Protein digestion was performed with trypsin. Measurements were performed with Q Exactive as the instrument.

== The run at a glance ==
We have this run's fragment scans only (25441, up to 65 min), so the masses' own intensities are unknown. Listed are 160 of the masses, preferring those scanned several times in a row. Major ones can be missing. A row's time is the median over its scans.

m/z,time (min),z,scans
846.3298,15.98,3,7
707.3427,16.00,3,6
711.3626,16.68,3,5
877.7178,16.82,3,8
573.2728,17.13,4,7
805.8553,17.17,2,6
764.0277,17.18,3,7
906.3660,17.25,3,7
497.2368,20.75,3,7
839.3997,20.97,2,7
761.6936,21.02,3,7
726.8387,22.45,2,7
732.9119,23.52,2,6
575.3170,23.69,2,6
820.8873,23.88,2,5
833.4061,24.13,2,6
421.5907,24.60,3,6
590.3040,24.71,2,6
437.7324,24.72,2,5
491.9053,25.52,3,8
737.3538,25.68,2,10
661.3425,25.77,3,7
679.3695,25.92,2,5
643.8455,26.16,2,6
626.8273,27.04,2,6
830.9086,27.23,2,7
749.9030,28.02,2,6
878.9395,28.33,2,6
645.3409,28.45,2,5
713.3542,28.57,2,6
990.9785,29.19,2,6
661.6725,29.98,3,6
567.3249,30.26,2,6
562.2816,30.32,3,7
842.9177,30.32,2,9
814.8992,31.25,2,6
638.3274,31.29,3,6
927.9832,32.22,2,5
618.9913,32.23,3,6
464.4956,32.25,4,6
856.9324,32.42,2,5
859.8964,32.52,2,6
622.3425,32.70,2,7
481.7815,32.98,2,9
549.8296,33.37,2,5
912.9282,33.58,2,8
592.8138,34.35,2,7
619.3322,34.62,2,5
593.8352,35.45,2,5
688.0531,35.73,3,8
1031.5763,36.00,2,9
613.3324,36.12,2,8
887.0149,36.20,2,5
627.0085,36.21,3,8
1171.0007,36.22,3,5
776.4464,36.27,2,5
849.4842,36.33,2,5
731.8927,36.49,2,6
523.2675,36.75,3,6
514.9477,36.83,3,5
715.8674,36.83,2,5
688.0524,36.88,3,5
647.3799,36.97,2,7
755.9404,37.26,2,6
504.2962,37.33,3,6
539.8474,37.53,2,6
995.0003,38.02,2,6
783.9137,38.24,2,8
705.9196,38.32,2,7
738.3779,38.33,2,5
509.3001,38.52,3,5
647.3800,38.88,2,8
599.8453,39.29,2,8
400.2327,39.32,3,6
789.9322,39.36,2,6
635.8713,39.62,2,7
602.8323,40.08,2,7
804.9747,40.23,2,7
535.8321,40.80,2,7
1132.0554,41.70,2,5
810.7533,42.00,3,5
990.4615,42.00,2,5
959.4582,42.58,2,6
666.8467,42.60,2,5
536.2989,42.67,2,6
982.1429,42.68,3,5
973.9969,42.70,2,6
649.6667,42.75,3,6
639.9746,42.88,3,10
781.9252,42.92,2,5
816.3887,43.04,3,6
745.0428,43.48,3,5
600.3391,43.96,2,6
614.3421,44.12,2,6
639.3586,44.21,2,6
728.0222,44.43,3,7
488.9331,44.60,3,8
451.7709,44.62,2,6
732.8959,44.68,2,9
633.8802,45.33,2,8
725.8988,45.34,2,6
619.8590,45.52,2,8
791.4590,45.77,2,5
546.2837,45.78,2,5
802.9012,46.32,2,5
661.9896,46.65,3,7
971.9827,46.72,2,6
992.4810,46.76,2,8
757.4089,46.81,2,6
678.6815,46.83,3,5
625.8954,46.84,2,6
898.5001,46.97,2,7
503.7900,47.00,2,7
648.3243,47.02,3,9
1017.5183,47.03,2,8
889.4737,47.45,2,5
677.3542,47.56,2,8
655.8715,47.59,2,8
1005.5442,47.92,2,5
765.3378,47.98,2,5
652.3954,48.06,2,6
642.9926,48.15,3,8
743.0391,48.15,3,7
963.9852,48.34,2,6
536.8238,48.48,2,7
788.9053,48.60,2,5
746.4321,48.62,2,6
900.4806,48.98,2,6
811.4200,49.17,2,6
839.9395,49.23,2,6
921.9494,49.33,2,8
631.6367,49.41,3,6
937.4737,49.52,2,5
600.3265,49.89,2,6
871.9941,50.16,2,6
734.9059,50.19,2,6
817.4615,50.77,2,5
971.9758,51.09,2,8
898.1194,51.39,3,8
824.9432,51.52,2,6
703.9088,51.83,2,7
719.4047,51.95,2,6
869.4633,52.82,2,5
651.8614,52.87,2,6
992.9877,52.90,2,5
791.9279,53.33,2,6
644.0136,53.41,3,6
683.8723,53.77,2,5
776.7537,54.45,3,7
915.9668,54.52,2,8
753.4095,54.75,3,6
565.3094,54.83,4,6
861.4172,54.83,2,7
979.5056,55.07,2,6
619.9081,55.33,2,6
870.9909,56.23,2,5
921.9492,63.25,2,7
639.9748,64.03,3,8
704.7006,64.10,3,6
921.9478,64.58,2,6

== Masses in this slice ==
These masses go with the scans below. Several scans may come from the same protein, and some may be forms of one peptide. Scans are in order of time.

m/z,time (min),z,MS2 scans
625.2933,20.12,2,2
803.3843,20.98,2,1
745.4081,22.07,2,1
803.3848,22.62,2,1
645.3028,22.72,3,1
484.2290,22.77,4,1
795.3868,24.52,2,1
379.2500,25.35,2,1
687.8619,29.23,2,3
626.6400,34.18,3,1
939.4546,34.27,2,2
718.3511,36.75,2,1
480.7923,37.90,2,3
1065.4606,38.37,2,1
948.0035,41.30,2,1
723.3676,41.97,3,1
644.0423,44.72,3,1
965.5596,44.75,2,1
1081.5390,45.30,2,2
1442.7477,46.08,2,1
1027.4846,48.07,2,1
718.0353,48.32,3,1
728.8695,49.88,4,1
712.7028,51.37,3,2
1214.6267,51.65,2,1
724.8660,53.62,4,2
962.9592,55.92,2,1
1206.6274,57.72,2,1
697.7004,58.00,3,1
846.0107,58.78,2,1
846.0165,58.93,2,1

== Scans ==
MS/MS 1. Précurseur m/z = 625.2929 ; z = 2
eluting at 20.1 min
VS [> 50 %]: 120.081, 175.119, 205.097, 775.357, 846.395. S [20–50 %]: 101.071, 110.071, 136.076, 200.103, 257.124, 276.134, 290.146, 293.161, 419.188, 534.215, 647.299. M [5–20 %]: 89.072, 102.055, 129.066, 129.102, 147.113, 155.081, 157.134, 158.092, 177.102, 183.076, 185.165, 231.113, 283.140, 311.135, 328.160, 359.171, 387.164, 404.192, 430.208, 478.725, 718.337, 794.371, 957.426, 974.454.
ID: FGAQAGAIDEDR [very high]
Explained peaks: y7 (775.357) | imm(F) (120.081) | b2 (205.097) | y8 (846.395) | y1 (175.119) | imm(Q) (101.071) | internal AQ (200.103) | y3 (419.188) | b3 (276.134) | y4 (534.215) | y5 (647.299) | internal GAQ (257.124) | y2 (290.146) | internal GA (129.066) | y6 (718.337) | y9-17 (957.426) | y9-18^2+ (478.725) | a2 (177.102) | b4 (404.192) | y9 (974.454) | internal GAQA (328.160) | b4-17 (387.164) | y1-17 (158.092) | imm(E) (102.055)

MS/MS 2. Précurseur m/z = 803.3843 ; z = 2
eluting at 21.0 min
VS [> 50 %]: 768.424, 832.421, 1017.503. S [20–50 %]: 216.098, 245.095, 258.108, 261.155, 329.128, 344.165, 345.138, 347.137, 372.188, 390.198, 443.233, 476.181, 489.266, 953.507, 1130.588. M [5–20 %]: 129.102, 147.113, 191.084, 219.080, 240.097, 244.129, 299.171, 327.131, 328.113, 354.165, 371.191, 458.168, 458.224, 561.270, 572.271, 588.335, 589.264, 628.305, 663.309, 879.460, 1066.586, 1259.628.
ID: MSQELGQPM[Oxidation]VVENK [very high]
Explained peaks: y7 (832.421) | y7-64 (768.424) | y9 (1017.503) | b4 (476.181) | y4 (489.266) | y9-64 (953.507) | y2 (261.155) | y3-18 (372.188) | internal SQ (216.098) | internal PM[Oxidation]V (344.165) | y3 (390.198) | internal SQE (345.138) | internal QE (258.108) | b3-18 (329.128) | y10 (1130.588) | internal PM[Oxidation]VV (443.233) | internal PM[Oxidation] (245.095) | b3 (347.137) | y1-18 (129.102) | y5 (588.335) | internal PM[Oxidation]VVE (572.271) | y10-64 (1066.586) | y11 (1259.628) | internal QEL (371.191) | internal SQEL (458.224) | b5 (589.264) | a2 (191.084) | internal LGQ (299.171) | a5 (561.270) | b2 (219.080) | y1 (147.113) | internal QE-18 (240.097) | y2-17 (244.129) | internal SQE-18 (327.131) | b4-18 (458.168)

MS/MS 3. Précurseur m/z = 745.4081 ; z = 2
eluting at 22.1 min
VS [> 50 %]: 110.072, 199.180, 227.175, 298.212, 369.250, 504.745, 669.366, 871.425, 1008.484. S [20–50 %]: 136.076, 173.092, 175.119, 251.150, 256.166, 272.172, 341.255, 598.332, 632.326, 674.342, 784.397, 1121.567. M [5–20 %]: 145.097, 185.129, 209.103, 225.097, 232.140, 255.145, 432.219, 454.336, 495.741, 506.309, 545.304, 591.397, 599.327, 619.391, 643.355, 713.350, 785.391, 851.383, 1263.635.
ID: LLAALHSDAPQTPR [very high]
Explained peaks: y6 (669.366) | y8 (871.425) | y9 (1008.484) | imm(H) (110.072) | b3 (298.212) | b4 (369.250) | b2 (227.175) | a2 (199.180) | y9^2+ (504.745) | y5 (598.332) | internal LAA (256.166) | y1 (175.119) | y7 (784.397) | a4 (341.255) | internal LH (251.150) | y12^2+ (632.326) | y2 (272.172) | y10 (1121.567) | y9-18^2+ (495.741) | internal HS (225.097) | y12 (1263.635) | y2-17 (255.145) | b6 (619.391) | a6 (591.397) | internal LA (185.129)

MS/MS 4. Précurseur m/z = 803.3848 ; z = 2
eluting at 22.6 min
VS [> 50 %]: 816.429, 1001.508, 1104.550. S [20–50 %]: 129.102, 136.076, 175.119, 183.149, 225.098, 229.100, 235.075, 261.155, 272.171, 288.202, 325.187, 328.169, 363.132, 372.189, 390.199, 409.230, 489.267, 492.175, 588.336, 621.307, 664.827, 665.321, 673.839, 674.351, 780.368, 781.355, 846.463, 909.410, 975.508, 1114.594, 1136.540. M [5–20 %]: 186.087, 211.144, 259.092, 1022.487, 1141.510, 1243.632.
Same precursor as scan 2, but 2 min later. A modification may sit on another residue here, which would move the fragments between the two sites. Shared peaks include scan 2's y2, y3, y4 and y5.
ID: M[Oxidation]SQELGQPMVVENK [very high]
Explained peaks: y7 (816.429) | y9 (1001.508) | y4 (489.267) | b3 (363.132) | y2 (261.155) | b4 (492.175) | b2 (235.075) | y1-18 (129.102) | y10 (1114.594) | y3-18 (372.189) | y3 (390.199) | internal PMV (328.169) | y5 (588.336) | y11 (1243.632)

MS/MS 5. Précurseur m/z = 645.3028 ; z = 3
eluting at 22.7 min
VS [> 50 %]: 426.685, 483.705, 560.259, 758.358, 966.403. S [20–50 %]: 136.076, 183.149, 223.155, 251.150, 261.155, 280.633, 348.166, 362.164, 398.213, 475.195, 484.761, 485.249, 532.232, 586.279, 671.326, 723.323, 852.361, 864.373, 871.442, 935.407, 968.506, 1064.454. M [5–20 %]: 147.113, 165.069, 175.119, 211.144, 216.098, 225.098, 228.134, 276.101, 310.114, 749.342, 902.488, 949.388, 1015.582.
ID: HIGHDYENPLSWSHNK [very high]
Explained peaks: y6 (758.358) | b8^2+ (483.705) | b8 (966.403) | b5 (560.259) | b7^2+ (426.685) | y4 (485.249) | a2 (223.155) | imm(Y) (136.076) | y8 (968.506) | b5^2+ (280.633) | internal PL-28 (183.149) | b2 (251.150) | y3 (398.213) | b6^2+ (362.164) | y2 (261.155) | y5 (671.326) | b9^2+ (532.232) | b7 (852.361) | y7 (871.442) | b8-17^2+ (475.195) | b6 (723.323) | internal GHD (310.114) | b8-17 (949.388) | internal SH (225.098) | internal PL (211.144) | y1 (147.113)

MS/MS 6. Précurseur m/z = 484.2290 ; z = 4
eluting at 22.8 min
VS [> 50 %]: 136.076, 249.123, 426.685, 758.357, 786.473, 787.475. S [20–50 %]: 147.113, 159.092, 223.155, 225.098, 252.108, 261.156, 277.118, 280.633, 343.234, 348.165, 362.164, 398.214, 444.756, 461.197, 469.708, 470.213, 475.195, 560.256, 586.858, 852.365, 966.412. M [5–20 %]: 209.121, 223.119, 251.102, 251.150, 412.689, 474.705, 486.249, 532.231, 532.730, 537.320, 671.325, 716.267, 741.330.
Same neutral mass as scan 5, in a different charge state and at about the same time. Recurring here: that scan's b7^2+, b8, b9^2+, y1, y2, y3, y5 and y6.
ID: HIGHDYENPLSWSHNK [very high]
Explained peaks: b7^2+ (426.685) | y6 (758.357) | imm(Y) (136.076) | b6^2+ (362.164) | b5 (560.256) | b5^2+ (280.633) | imm(W) (159.092) | y2 (261.156) | b8 (966.412) | y3 (398.214) | b8-17^2+ (475.195) | a2 (223.155) | internal SH (225.098) | b7 (852.365) | y1 (147.113) | internal HN (252.108) | y5 (671.325) | b4^2+ (223.119) | b9^2+ 13C (532.730) | b2 (251.150) | b9^2+ (532.231) | b8-18^2+ (474.705) | y6-17 (741.330)

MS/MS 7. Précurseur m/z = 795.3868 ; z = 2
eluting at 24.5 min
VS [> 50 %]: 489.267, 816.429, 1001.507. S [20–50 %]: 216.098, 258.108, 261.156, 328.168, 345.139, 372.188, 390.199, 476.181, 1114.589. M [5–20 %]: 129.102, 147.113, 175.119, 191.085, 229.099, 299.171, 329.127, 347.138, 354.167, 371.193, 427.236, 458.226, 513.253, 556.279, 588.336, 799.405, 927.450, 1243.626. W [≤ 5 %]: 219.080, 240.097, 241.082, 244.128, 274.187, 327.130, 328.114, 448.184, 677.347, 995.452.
Compared with scan 2, this peptide measures about 16.00 Da lighter. The peaks in common include scan 2's b2, b3, b4, y1, y2, y3, y4 and y5. Shifted by that mass: scan 2's y7 to 816.429, y9 to 1001.507, y10 to 1114.589, y11 to 1243.626.
ID: MSQELGQPMVVENK [very high]
Explained peaks: y7 (816.429) | y9 (1001.507) | y4 (489.267) | b4 (476.181) | y2 (261.156) | y10 (1114.589) | internal SQE (345.139) | y3 (390.199) | internal PMV (328.168) | internal QE (258.108) | y3-18 (372.188) | internal SQ (216.098) | internal PM (229.099) | y1-18 (129.102) | y5 (588.336) | b3-18 (329.127) | internal PMVV (427.236) | internal PMVVE (556.279) | y11 (1243.626) | b3 (347.138) | y7-17 (799.405) | y1 (147.113) | internal LGQ (299.171) | internal SQEL (458.226) | internal QEL (371.193) | a2 (191.085) | a4 (448.184) | b2 (219.080) | internal SQE-18 (327.130) | y2-17 (244.128) | internal QE-18 (240.097) | y12-18^2+ (677.347)

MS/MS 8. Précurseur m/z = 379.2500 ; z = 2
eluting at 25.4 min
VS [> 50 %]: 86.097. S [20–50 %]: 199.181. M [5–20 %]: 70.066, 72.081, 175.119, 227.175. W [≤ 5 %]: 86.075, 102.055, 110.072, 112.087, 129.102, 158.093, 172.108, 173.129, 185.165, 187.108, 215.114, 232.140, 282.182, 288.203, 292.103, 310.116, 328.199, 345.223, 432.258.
ID: LIVSIGR [high]
Explained peaks: imm(L/I) (86.097) | a2 (199.181) | imm(V) (72.081) | b2 (227.175) | y1 (175.119) | y2-17 (215.114) | y1-17 (158.093) | y3 (345.223) | y4 (432.258) | y3-17 (328.199) | internal VS (187.108) | y2 (232.140) | imm(R-17) (112.087)

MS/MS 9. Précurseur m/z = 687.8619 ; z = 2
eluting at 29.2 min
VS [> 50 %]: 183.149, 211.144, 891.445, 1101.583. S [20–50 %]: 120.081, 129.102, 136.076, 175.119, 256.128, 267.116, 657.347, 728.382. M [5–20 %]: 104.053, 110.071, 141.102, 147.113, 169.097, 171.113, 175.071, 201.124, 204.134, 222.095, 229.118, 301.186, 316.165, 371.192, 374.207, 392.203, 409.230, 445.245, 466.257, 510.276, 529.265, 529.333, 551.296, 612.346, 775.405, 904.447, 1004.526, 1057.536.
ID: unidentified

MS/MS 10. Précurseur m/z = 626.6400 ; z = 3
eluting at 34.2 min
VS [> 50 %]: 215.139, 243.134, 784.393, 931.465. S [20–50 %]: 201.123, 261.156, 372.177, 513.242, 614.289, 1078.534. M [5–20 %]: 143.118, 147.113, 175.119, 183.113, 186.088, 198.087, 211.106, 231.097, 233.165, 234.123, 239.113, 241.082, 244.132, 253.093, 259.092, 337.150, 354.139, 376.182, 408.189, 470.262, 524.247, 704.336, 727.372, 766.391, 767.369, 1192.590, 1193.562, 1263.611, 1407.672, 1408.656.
ID: IEEVGSANFFGITHDNK [very high]
Explained peaks: a2 (215.139) | b2 (243.134) | y7 (784.393) | y8 (931.465) | y5 (614.289) | y2 (261.156) | y4 (513.242) | b3 (372.177) | y9 (1078.534) | internal EE (259.092) | y3 (376.182) | y13 (1407.672) | internal AN (186.088) | y1 (147.113) | y6 (727.372) | y13^2+ (704.336) | y2-17 (244.132) | internal THD (354.139) | y7-17 (767.369) | y11 (1263.611) | internal HD (253.093) | internal EE-18 (241.082) | internal EE-28 (231.097) | y7-18 (766.391) | internal TH (239.113)

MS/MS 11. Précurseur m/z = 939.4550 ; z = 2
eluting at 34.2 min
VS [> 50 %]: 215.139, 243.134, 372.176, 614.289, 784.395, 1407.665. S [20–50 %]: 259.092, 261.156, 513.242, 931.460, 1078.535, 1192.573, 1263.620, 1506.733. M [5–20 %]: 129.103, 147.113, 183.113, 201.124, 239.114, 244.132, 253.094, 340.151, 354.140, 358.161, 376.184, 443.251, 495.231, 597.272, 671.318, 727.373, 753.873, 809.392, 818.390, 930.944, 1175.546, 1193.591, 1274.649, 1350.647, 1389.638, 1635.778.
The same neutral mass as scan 10, in a different charge state and at about the same time. Shared peaks include scan 10's y4, y5, y6, y7, y8, y9, y11 and y13.
ID: IEEVGSANFFGITHDNK [very high]
Explained peaks: b2 (243.134) | b3 (372.176) | y13 (1407.665) | y5 (614.289) | a2 (215.139) | y7 (784.395) | y8 (931.460) | y4 (513.242) | y10 (1192.573) | y2 (261.156) | y9 (1078.535) | internal EE (259.092) | y11 (1263.620) | y14 (1506.733) | y12 (1350.647) | y3 (376.184) | y1-18 (129.103) | y15 (1635.778) | internal EEV (358.161) | internal EEV-18 (340.151) | y6 (727.373) | parent-17^2+ (930.944) | internal THD (354.140) | y14^2+ (753.873) | y1 (147.113) | y15^2+ (818.390) | internal TH (239.114) | y2-17 (244.132) | internal HD (253.094) | y4-18 (495.231) | y10-17 (1175.546)

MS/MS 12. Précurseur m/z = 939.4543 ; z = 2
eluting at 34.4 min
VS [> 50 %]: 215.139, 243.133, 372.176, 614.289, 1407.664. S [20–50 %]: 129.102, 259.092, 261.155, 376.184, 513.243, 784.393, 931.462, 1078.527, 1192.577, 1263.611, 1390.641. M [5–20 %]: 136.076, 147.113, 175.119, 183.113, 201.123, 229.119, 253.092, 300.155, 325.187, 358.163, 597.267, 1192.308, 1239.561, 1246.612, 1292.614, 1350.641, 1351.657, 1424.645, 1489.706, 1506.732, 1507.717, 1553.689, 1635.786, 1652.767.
The same precursor as scan 11 and at about the same time. Recurring here: scan 11's y8, y9, y10, y11, y12, y13, y14 and y15.
ID: IEEVGSANFFGITHDNK [very high]
Explained peaks: b2 (243.133) | b3 (372.176) | y13 (1407.664) | y5 (614.289) | a2 (215.139) | y7 (784.393) | y4 (513.243) | y8 (931.462) | y2 (261.155) | y1-18 (129.102) | internal EE (259.092) | y3 (376.184) | y10 (1192.577) | y9 (1078.527) | y13-17 (1390.641) | y11 (1263.611) | internal EV-28 (201.123) | y12 (1350.641) | internal EV (229.119) | y14 (1506.732) | y14-17 (1489.706) | b12-18 (1246.612) | y15 (1635.786) | y1 (147.113) | internal HD (253.092) | internal EEV (358.163) | y5-17 (597.267)

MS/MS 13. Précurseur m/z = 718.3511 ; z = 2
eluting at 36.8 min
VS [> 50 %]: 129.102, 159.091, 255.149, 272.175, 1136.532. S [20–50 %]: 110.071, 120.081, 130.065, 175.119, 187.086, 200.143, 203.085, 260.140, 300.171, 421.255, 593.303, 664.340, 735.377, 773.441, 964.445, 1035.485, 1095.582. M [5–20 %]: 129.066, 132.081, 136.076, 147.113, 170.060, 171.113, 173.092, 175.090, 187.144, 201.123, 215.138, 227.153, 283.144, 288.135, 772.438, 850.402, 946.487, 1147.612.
ID: WLTANDAAGDFVR [very high]
Explained peaks: a2 (272.175) | y11 (1136.532) | imm(W) (159.091) | y7 (735.377) | y1 (175.119) | y3 (421.255) | y9 (964.445) | y10 (1035.485) | y6 (664.340) | imm(F) (120.081) | b2 (300.171) | y5 (593.303) | y8 (850.402) | internal AG (129.066) | internal LT-28 (187.144) | internal TA (173.092) | internal LT (215.138)

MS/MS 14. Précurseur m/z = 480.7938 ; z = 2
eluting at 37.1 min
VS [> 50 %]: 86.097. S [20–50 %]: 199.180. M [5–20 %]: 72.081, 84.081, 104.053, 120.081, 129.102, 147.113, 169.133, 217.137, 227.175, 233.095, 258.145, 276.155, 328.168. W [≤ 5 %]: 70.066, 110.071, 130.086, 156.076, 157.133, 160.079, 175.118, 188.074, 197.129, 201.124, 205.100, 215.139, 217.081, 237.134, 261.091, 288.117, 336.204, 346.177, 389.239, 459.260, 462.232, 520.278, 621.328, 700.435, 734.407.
ID: LLLTMIEK [very high]
Explained peaks: imm(L/I) (86.097) | a2 (199.180) | imm(M) (104.053) | b2 (227.175) | internal TM (233.095) | y1 (147.113) | y1-18 (129.102) | imm(K-17) (84.081) | y2-18 (258.145) | y2 (276.155) | internal LTM-18 (328.168) | y3 (389.239) | internal LTM (346.177) | y6 (734.407) | y1-17 (130.086) | y5 (621.328) | internal LT (215.139) | y4 (520.278) | internal TM-28 (205.100) | internal LLTM (459.260) | internal LT-18 (197.129)

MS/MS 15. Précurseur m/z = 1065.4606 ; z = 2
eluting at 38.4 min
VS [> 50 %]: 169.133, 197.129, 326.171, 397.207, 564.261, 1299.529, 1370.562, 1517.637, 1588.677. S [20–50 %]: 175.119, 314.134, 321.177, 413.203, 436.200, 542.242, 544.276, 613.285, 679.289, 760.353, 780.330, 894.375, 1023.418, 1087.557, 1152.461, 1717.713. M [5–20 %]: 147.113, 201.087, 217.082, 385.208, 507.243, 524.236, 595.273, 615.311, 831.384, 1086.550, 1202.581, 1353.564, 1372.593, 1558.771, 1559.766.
ID: TDPVEAFAFEENTDGADSSK [very high]
Explained peaks: internal PVE (326.171) | internal PV-28 (169.133) | y13 (1370.562) | y6 (564.261) | internal PVEA (397.207) | y12 (1299.529) | internal PV (197.129) | y14 (1517.637) | y15 (1588.677) | y11 (1152.461) | b6 (613.285) | y9 (894.375) | y16 (1717.713) | y3 (321.177) | b3 (314.134) | y8 (780.330) | y10 (1023.418) | y7 (679.289) | b5 (542.242) | internal PVEAF (544.276) | y4 (436.200) | b4 (413.203) | b7 (760.353) | b6-18 (595.273) | a4 (385.208) | y1 (147.113) | y5 (507.243) | b2 (217.082) | b8 (831.384) | internal EA (201.087) | internal PVEAFA (615.311) | b5-18 (524.236)

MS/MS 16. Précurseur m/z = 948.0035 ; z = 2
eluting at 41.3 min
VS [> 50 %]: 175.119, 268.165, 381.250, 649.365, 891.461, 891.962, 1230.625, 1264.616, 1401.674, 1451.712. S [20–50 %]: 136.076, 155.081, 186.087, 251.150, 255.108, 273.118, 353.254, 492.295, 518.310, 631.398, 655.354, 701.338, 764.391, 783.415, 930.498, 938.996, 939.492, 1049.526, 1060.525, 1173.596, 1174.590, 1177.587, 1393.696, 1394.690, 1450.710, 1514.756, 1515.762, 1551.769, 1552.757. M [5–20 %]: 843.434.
ID: IPGILHSQGLDDFVVER [very high]
Explained peaks: y11 (1264.616) | b3 (268.165) | y16^2+ 13C (891.962) | y12 (1401.674) | y5 (649.365) | y16^2+ (891.461) | y1 (175.119) | b4 (381.250) | a4 (353.254) | y9 (1049.526) | y12^2+ (701.338) | y6 (764.391) | y13 13C (1515.762) | parent-17^2+ (939.492) | b13 13C (1394.690) | internal QG (186.087) | internal PGILH (518.310) | y13 (1514.756) | y10 (1177.587) | b6 (631.398) | b13 (1393.696) | internal LH (251.150) | internal PG (155.081) | parent-18^2+ (938.996) | internal SQG-18 (255.108) | internal SQG (273.118)

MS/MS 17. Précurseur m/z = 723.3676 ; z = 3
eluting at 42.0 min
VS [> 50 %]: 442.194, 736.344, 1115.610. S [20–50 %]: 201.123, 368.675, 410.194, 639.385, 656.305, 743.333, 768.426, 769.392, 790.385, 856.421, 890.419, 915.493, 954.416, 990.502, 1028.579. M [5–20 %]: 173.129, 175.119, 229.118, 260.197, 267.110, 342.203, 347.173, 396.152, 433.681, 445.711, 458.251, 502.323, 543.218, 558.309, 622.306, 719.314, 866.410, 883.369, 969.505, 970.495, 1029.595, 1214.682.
ID: KAM[Oxidation]FQNM[Oxidation]AVSLFEHELIK [very high]
Explained peaks: b7^2+ (442.194) | y9 (1115.610) | b6 (736.344) | y7 (915.493) | b8 (954.416) | y5 (639.385) | b6^2+ (368.675) | y6 (768.426) | b8-64 (890.419) | internal SL (201.123) | y8 (1028.579) | y10 (1214.682) | b5 (622.306) | internal EH (267.110) | internal SL-28 (173.129) | internal FEHE (543.218) | y9^2+ (558.309) | b3 (347.173) | y7^2+ (458.251) | y4 (502.323) | b6-17 (719.314) | b7-17^2+ (433.681) | internal EHE (396.152) | y2 (260.197)

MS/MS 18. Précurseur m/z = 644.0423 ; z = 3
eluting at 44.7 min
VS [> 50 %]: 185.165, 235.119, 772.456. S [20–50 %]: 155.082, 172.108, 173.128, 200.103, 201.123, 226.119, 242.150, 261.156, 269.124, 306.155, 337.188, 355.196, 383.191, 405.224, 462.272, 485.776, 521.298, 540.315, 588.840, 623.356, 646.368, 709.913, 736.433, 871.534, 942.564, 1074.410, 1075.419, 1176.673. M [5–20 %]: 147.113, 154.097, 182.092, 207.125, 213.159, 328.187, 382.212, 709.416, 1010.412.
ID: QASILAGLPHAVPSLTLNK [very high]
Explained peaks: y7 (772.456) | internal PH (235.119) | y11^2+ (588.840) | y2 (261.156) | internal AVPS (355.196) | y9 (942.564) | y11 (1176.673) | b4-17 (383.191) | b10-18^2+ (485.776) | internal SI (201.123) | internal SI-28 (173.128) | b7-18 (623.356) | a2 (172.108) | internal GLPH (405.224) | b3-18 (269.124) | b2 (200.103) | b8-18 (736.433) | b11-18^2+ (521.298) | internal PHA (306.155) | internal LAG (242.150) | y14^2+ 13C (709.913) | y10^2+ (540.315) | b2-18 (182.092) | y14^2+ (709.416) | y1 (147.113) | b4-18 (382.212) | internal PH-28 (207.125)

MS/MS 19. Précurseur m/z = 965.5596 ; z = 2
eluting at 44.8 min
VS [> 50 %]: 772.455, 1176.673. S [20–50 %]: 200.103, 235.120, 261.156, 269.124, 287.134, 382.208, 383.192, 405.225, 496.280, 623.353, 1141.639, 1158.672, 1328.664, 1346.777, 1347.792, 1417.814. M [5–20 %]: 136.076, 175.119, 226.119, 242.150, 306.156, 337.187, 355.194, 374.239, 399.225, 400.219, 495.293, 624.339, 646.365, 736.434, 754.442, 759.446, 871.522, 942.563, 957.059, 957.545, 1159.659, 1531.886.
Same neutral mass as scan 18, at another charge and at about the same time. The peaks in common include scan 18's b2, y2, y7, y9 and y11.
ID: QASILAGLPHAVPSLTLNK [very high]
Explained peaks: y7 (772.455) | y11 (1176.673) | y2 (261.156) | b4-18 (382.208) | b2 (200.103) | y14 (1417.814) | b3-18 (269.124) | y13 (1346.777) | b4-17 (383.192) | b5-17 (496.280) | internal GLPH (405.225) | internal PH (235.120) | b3 (287.134) | b7-18 (623.353) | b12-17 (1141.639) | y9 (942.563) | b4 (400.219) | internal PHA (306.156) | internal AVPS (355.194) | y8 (871.522) | b7-17 (624.339) | b8 (754.442) | b8-18 (736.434) | y3 (374.239) | internal LAG (242.150) | b5-18 (495.293) | internal PSLT (399.225)

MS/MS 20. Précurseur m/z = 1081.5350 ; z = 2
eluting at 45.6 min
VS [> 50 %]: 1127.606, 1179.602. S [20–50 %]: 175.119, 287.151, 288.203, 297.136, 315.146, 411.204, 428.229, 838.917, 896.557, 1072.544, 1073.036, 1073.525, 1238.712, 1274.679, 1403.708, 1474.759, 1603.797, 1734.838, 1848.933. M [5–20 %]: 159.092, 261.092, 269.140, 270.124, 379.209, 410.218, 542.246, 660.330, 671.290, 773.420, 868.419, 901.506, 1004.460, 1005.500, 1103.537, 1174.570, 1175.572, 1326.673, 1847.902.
ID: QWIMEAEFPERLNTEIR [very high]
Explained peaks: y9 (1127.606) | a2 (287.151) | y14 (1734.838) | y10 (1274.679) | parent-17^2+ (1073.036) | b2 (315.146) | y12 (1474.759) | y11 (1403.708) | b3-17 (411.204) | y13 (1603.797) | b3 (428.229) | parent-18^2+ (1072.544) | y1 (175.119) | y2 (288.203) | b2-18 (297.136) | b3-18 (410.218) | y15 (1847.902) | y7 (901.506) | imm(W) (159.092) | b4-17 (542.246) | b5-17 (671.290)

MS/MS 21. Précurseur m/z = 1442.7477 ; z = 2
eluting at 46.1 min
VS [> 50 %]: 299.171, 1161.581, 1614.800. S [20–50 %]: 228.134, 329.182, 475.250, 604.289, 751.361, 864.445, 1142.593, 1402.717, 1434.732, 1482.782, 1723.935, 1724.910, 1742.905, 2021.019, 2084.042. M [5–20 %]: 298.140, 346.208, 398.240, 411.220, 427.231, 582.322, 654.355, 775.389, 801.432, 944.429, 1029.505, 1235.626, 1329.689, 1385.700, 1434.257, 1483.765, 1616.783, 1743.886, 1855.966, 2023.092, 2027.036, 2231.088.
ID: VQAVQQFGGNIKPDQLPAELFEEQAK [very high]
Explained peaks: y14 (1614.800) | y10 (1161.581) | b3 (299.171) | b2 (228.134) | y7 (864.445) | y15 (1742.905) | y5 (604.289) | b14 (1482.782) | y6 (751.361) | b11 (1142.593) | b16 (1723.935) | y19 (2084.042) | y12 (1402.717) | b19 (2021.019) | y4 (475.250) | y3-17 (329.182) | internal PAE (298.140) | b6 (654.355) | internal QAVQ (427.231) | b4 (398.240) | internal LPAE (411.220) | y3 (346.208) | y12-17 (1385.700) | y16 (1855.966) | b10 (1029.505) | b7 (801.432) | y18 (2027.036) | y22-17^2+ (1235.626)

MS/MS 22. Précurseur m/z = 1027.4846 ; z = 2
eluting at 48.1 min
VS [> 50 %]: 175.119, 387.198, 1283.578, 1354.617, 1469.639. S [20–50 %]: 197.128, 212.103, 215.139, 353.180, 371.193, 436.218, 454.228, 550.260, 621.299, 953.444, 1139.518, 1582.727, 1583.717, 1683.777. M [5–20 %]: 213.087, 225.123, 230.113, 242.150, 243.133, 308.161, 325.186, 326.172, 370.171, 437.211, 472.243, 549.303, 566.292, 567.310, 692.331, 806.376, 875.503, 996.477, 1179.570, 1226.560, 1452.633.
ID: ELQTLDAGSWFNAAYPDR [very high]
Explained peaks: y3 (387.198) | y13 (1469.639) | y11 (1283.578) | y1 (175.119) | y12 (1354.617) | y4 (550.260) | y8 (953.444) | b4-18 (454.228) | y15 (1683.777) | b3-18 (353.180) | y9 (1139.518) | y14 13C (1583.717) | a2 (215.139) | y5 (621.299) | y14 (1582.727) | internal QT-18 (212.103) | b3 (371.193) | y7 (806.376) | y10 (1226.560) | b2-18 (225.123) | y6 (692.331) | y3-17 (370.171) | internal LQ (242.150) | b4 (472.243) | internal QT (230.113) | b5-18 (567.310) | internal PD (213.087) | b2 (243.133)

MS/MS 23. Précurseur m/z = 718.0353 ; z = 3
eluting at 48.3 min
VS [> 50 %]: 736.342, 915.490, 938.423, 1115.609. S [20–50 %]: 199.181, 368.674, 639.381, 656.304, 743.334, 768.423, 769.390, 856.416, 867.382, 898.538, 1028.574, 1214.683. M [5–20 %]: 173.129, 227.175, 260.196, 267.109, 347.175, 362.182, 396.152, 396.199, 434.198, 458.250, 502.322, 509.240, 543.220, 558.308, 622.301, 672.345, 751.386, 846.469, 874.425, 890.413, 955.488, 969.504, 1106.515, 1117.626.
Relative to scan 17, the neutral mass is about 16.00 Da lighter. The peaks in common include that scan's y5, y6, y7, y7^2+, y8, y9, y9^2+ and y10. Moved by the same mass, divided by the ion's charge: scan 17's b7^2+ to 434.198, b8 to 938.423.
ID: KAM[Oxidation]FQNMAVSLFEHELIK [very high]
Explained peaks: b6 (736.342) | y7 (915.490) | y9 (1115.609) | b8 (938.423) | b7 (867.382) | b6^2+ (368.674) | y6 (768.423) | y5 (639.381) | y10 (1214.683) | y8 (1028.574) | internal LI-28 (199.181) | b7^2+ (434.198) | b8-64 (874.425) | internal LI (227.175) | internal EH (267.109) | y4 (502.322) | b5 (622.301) | y9^2+ (558.308) | internal FEHE (543.220) | b6-64 (672.345) | b15^2+ (890.413) | b10-18 (1106.515) | internal EHE (396.152) | y7^2+ (458.250) | y2 (260.196) | b3 (347.175)

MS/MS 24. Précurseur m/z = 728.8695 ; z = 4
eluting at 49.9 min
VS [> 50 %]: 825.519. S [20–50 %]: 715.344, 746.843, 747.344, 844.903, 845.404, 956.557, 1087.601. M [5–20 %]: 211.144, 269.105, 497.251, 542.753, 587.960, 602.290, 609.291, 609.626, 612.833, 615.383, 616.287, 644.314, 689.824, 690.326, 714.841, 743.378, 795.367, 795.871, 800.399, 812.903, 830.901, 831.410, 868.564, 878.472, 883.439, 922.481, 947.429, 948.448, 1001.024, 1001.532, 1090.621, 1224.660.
ID: RPENFVGM[Oxidation]HFFNPVHMMPLVEVIR [very high]
Explained peaks: y7 (825.519) | b12^2+ 13C (747.344) | b12^2+ (746.843) | y8 (956.557) | y9 (1087.601) | b14^2+ 13C (845.404) | b14^2+ (844.903) | b15^3+ 13C (609.626) | y10 (1224.660) | b5 (644.314) | y5 (615.383) | b13^2+ 13C (795.871) | b7 (800.399) | b15^3+ (609.291) | b10^2+ (616.287) | b11^2+ 13C (690.326) | b13^2+ (795.367) | b9^2+ (542.753) | b4 (497.251) | internal HM (269.105) | y10^2+ (612.833) | b8-64 (883.439) | b11^2+ (689.824) | internal PL (211.144) | b6 (743.378)

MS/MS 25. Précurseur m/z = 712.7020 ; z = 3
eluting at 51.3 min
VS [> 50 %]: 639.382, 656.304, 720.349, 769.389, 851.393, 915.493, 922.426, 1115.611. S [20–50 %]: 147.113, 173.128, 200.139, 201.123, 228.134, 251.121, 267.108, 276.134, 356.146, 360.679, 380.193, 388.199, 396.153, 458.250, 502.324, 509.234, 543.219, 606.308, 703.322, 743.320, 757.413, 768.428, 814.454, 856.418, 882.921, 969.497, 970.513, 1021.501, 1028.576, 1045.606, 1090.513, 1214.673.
Relative to scan 23, this peptide measures about 16.00 Da lighter. Shared peaks include scan 23's y4, y5, y6, y7, y7^2+, y8, y9 and y10. Shifted by that mass, divided by the ion's charge: scan 23's b5 to 606.308, b6 to 720.349, b6^2+ to 360.679, b7 to 851.393, b8 to 922.426.
ID: KAMFQNMAVSLFEHELIK [very high]
Explained peaks: b6 (720.349) | y9 (1115.611) | y7 (915.493) | b8 (922.426) | y5 (639.382) | b7 (851.393) | y6 (768.428) | y10 (1214.673) | internal EH (267.108) | y1 (147.113) | b6-17 (703.322) | y8 (1028.576) | b6^2+ (360.679) | internal FEHE (543.219) | internal SL-28 (173.128) | internal SL (201.123) | internal EHE (396.153) | b5 (606.308) | y4 (502.324) | y7^2+ (458.250) | b10-18 (1090.513) | b2 (200.139) | internal HEL (380.193) | b9 (1021.501) | internal EHEL (509.234) | internal FQ (276.134)

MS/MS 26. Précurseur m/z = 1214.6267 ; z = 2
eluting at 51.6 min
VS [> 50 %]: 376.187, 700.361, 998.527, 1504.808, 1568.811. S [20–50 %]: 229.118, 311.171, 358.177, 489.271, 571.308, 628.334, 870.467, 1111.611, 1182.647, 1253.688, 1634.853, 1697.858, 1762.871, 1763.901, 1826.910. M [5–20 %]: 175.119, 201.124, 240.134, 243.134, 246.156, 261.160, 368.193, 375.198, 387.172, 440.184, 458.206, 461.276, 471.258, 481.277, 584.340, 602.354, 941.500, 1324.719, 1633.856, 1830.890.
ID: EVFLIEEPM[Oxidation]AAAIGAGLPVEEAR [very high]
Explained peaks: y16-64 (1504.808) | y10 (998.527) | y16 (1568.811) | y6 (700.361) | b3 (376.187) | b4 (489.271) | y12 (1182.647) | y11 (1111.611) | b2 (229.118) | y8 (870.467) | y18 (1826.910) | y13 (1253.688) | y17-64 13C (1634.853) | y17 (1697.858) | b3-18 (358.177) | y17-64 (1633.856) | b4-18 (471.258) | y2 (246.156) | y1 (175.119) | a2 (201.124) | a4 (461.276) | y14 (1324.719) | b5 (602.354) | y9 (941.500) | internal PM[Oxidation]AAA (458.206) | y3 (375.198) | internal PM[Oxidation]AA (387.172) | internal IE (243.134) | b5-18 (584.340) | internal FL (261.160)

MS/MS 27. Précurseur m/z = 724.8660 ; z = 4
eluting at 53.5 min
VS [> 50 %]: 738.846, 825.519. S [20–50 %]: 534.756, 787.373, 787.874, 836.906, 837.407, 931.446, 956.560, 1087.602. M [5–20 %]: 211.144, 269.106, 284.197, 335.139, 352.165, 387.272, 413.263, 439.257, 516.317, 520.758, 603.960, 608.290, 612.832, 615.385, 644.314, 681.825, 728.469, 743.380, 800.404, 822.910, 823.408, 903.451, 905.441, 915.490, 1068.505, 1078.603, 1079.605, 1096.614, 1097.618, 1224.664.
Against scan 24, the neutral mass is about 16.01 Da lighter. Recurring here: scan 24's b6, b7, y5, y7, y8, y9, y10 and y10^2+. Shifted by that mass, divided by the ion's charge: scan 24's b9^2+ to 534.756, b10^2+ to 608.290, b11^2+ to 681.825, b12^2+ to 738.846, b13^2+ to 787.373.
ID: RPENFVGMHFFNPVHMMPLVEVIR [high]
Explained peaks: y7 (825.519) | b12^2+ (738.846) | b21^3+ (837.407) | y8 (956.560) | b14^2+ (836.906) | b8 (931.446) | y9 (1087.602) | b9^2+ (534.756) | b13^2+ 13C (787.874) | b13^2+ (787.373) | b15^3+ (603.960) | y10 (1224.664) | b7 (800.404) | b10^2+ (608.290) | a8 (903.451) | b11^2+ (681.825) | y5 (615.385) | b5 (644.314) | y10^2+ (612.832) | y6 (728.469) | internal MH (269.106) | y7^2+ (413.263) | b6 (743.380) | y3 (387.272) | y4 (516.317) | b15^2+ (905.441) | b9 (1068.505) | internal PL (211.144) | internal PLVE (439.257)

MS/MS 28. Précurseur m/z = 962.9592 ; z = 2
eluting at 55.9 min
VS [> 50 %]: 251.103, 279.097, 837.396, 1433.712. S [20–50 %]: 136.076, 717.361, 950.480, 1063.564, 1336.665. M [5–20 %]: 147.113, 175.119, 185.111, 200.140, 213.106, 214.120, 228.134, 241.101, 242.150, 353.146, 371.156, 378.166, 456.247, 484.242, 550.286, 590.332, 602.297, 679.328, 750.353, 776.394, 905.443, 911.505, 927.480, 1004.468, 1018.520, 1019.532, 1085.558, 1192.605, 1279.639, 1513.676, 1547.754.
ID: DYVNPGSEILSAEMMLR [very high]
Explained peaks: y13 (1433.712) | b2 (279.097) | a2 (251.103) | y7 (837.396) | y8 (950.480) | y12 (1336.665) | y9 (1063.564) | y13^2+ (717.361) | imm(Y) (136.076) | y11 (1279.639) | y14 (1547.754) | b3 (378.166) | y10 (1192.605) | internal PGSE (371.156) | y4 (550.286) | y1 (175.119) | internal PGSEI (484.242) | y5 (679.328) | internal VN (214.120) | y16^2+ (905.443)

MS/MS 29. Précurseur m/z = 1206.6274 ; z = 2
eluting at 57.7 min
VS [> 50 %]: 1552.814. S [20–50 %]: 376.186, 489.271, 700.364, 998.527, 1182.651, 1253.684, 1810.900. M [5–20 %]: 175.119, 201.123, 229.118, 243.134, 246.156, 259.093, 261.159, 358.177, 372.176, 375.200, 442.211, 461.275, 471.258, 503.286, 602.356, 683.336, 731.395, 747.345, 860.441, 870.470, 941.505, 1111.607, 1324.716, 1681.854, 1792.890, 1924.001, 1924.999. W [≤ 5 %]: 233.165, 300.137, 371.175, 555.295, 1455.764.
Relative to scan 26, this peptide measures about 16.00 Da lighter. Recurring here: scan 26's y6, y8, y9, y10, y11, y12, y13 and y14. Shifted by that mass: scan 26's y16 to 1552.814, y17 to 1681.854, y18 to 1810.900.
ID: EVFLIEEPMAAAIGAGLPVEEAR [very high]
Explained peaks: y16 (1552.814) | y10 (998.527) | b3 (376.186) | y6 (700.364) | y18 (1810.900) | b4 (489.271) | y13 (1253.684) | y12 (1182.651) | y17 (1681.854) | b2 (229.118) | y8 (870.470) | y11 (1111.607) | y19 13C (1924.999) | b3-18 (358.177) | b4-18 (471.258) | internal FL (261.159) | y9 (941.505) | y14 (1324.716) | y19 (1924.001) | y2 (246.156) | b5 (602.356) | a4 (461.275) | b6 (731.395) | a2 (201.123) | internal IE (243.134) | internal PMAAA (442.211) | y6-17 (683.336) | internal IEE (372.176) | y3 (375.200) | b7 (860.441) | internal FLIE (503.286) | y18-18 (1792.890) | y1 (175.119) | internal EE (259.093) | internal FL-28 (233.165) | internal PMAAAI (555.295) | y15 (1455.764) | internal PMA (300.137) | internal PMAA (371.175)

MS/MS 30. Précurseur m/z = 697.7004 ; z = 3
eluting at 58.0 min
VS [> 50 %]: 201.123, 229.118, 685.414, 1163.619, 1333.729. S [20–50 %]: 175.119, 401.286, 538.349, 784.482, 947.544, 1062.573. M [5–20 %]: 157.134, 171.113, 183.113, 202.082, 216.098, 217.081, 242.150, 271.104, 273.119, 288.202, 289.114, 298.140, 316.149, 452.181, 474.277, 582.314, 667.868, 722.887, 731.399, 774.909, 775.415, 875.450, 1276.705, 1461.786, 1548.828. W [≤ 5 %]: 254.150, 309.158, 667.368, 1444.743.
ID: IDLSNSQGITDYVFHLLR [very high]
Explained peaks: y9 (1163.619) | b2 (229.118) | y5 (685.414) | a2 (201.123) | y11 (1333.729) | y7 (947.544) | y8 (1062.573) | y4 (538.349) | y6 (784.482) | y1 (175.119) | y3 (401.286) | y12-17^2+ (722.887) | internal SN (202.082) | y2 (288.202) | internal GI (171.113) | y13^2+ 13C (775.415) | y10 (1276.705) | y9^2+ (582.314) | internal DLS-18 (298.140) | internal SQG (273.119) | internal SQ (216.098) | y15^2+ (875.450) | y13^2+ (774.909) | internal SNS-18 (271.104) | y7^2+ (474.277) | y12^2+ (731.399) | internal TD (217.081) | y12 (1461.786) | internal DLS (316.149) | internal SNS (289.114) | y13 (1548.828) | y11^2+ (667.368)

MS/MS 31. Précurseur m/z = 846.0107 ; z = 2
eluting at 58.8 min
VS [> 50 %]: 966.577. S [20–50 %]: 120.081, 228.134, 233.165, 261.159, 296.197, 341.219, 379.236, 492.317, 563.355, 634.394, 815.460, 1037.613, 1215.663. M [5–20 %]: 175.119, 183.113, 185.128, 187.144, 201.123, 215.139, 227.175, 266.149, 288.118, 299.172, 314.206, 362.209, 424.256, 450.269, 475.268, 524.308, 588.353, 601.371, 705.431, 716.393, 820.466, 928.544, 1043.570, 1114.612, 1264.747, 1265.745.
ID: VTILNLAPPAIIAAWK [high]
Explained peaks: y9 (966.577) | b3-18 (296.197) | y10 (1037.613) | internal LAPP (379.236) | internal ILN (341.219) | internal PPAIIA (563.355) | internal PPAII (492.317) | b2 (201.123) | y4 (475.268) | b5-17 (524.308) | y12 13C (1265.745) | y12 (1264.747) | b3 (314.206) | internal APP (266.149) | b2-18 (183.113) | y5 (588.353) | internal NLA (299.172)

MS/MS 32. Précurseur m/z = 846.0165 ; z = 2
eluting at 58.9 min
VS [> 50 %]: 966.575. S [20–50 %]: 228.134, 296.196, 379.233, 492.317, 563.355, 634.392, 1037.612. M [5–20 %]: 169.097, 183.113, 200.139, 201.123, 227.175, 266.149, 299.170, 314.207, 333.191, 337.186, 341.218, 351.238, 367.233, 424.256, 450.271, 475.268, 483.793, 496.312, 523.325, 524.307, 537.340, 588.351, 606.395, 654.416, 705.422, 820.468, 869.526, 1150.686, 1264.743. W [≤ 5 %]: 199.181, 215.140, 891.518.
The same precursor as scan 31 and at about the same time. The peaks in common include that scan's b2, b3, y4, y5, y9, y10 and y12.
ID: VTILNLAPPAIIAAWK [very high]
Explained peaks: y9 (966.575) | y10 (1037.612) | b3-18 (296.196) | internal PPAIIA (563.355) | internal LAPP (379.233) | internal PPAII (492.317) | internal LN (228.134) | internal ILN (341.218) | y12 (1264.743) | y4 (475.268) | b2 (201.123) | b3 (314.207) | b5-17 (524.307) | b2-18 (183.113) | internal APP (266.149) | y5 (588.351) | b6 (654.416) | y8 (869.526) | internal PAIIAA (537.340) | internal NLA (299.170) | y11 (1150.686) | b5-18 (523.325) | internal APPA (337.186) | internal AP (169.097) | internal IL (227.175) | y2 (333.191) | y9^2+ (483.793) | internal LN-28 (200.139) | internal TI (215.140) | internal IL-28 (199.181)

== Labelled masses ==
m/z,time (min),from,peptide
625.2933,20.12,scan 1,FGAQAGAIDEDR
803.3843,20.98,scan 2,MSQELGQPM[Oxidation]VVENK
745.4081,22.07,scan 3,LLAALHSDAPQTPR
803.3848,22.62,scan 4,M[Oxidation]SQELGQPMVVENK
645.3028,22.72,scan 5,HIGHDYENPLSWSHNK
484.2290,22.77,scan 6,HIGHDYENPLSWSHNK
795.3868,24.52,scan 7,MSQELGQPMVVENK
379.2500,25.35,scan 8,LIVSIGR
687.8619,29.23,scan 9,unlabelled
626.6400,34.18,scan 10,IEEVGSANFFGITHDNK
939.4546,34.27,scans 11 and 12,IEEVGSANFFGITHDNK
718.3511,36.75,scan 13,WLTANDAAGDFVR
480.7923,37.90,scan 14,LLLTMIEK
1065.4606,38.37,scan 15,TDPVEAFAFEENTDGADSSK
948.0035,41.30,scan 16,IPGILHSQGLDDFVVER
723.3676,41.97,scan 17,KAM[Oxidation]FQNM[Oxidation]AVSLFEHELIK
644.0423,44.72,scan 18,QASILAGLPHAVPSLTLNK
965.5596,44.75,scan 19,QASILAGLPHAVPSLTLNK
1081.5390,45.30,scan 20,QWIMEAEFPERLNTEIR
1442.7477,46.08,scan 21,VQAVQQFGGNIKPDQLPAELFEEQAK
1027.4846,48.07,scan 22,ELQTLDAGSWFNAAYPDR
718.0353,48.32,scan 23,KAM[Oxidation]FQNMAVSLFEHELIK
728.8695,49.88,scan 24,RPENFVGM[Oxidation]HFFNPVHMMPLVEVIR
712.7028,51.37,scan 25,KAMFQNMAVSLFEHELIK
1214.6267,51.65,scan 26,EVFLIEEPM[Oxidation]AAAIGAGLPVEEAR
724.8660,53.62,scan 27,RPENFVGMHFFNPVHMMPLVEVIR
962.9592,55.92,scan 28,DYVNPGSEILSAEMMLR
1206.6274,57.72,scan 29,EVFLIEEPMAAAIGAGLPVEEAR
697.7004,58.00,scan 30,IDLSNSQGITDYVFHLLR
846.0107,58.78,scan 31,VTILNLAPPAIIAAWK
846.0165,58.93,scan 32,VTILNLAPPAIIAAWK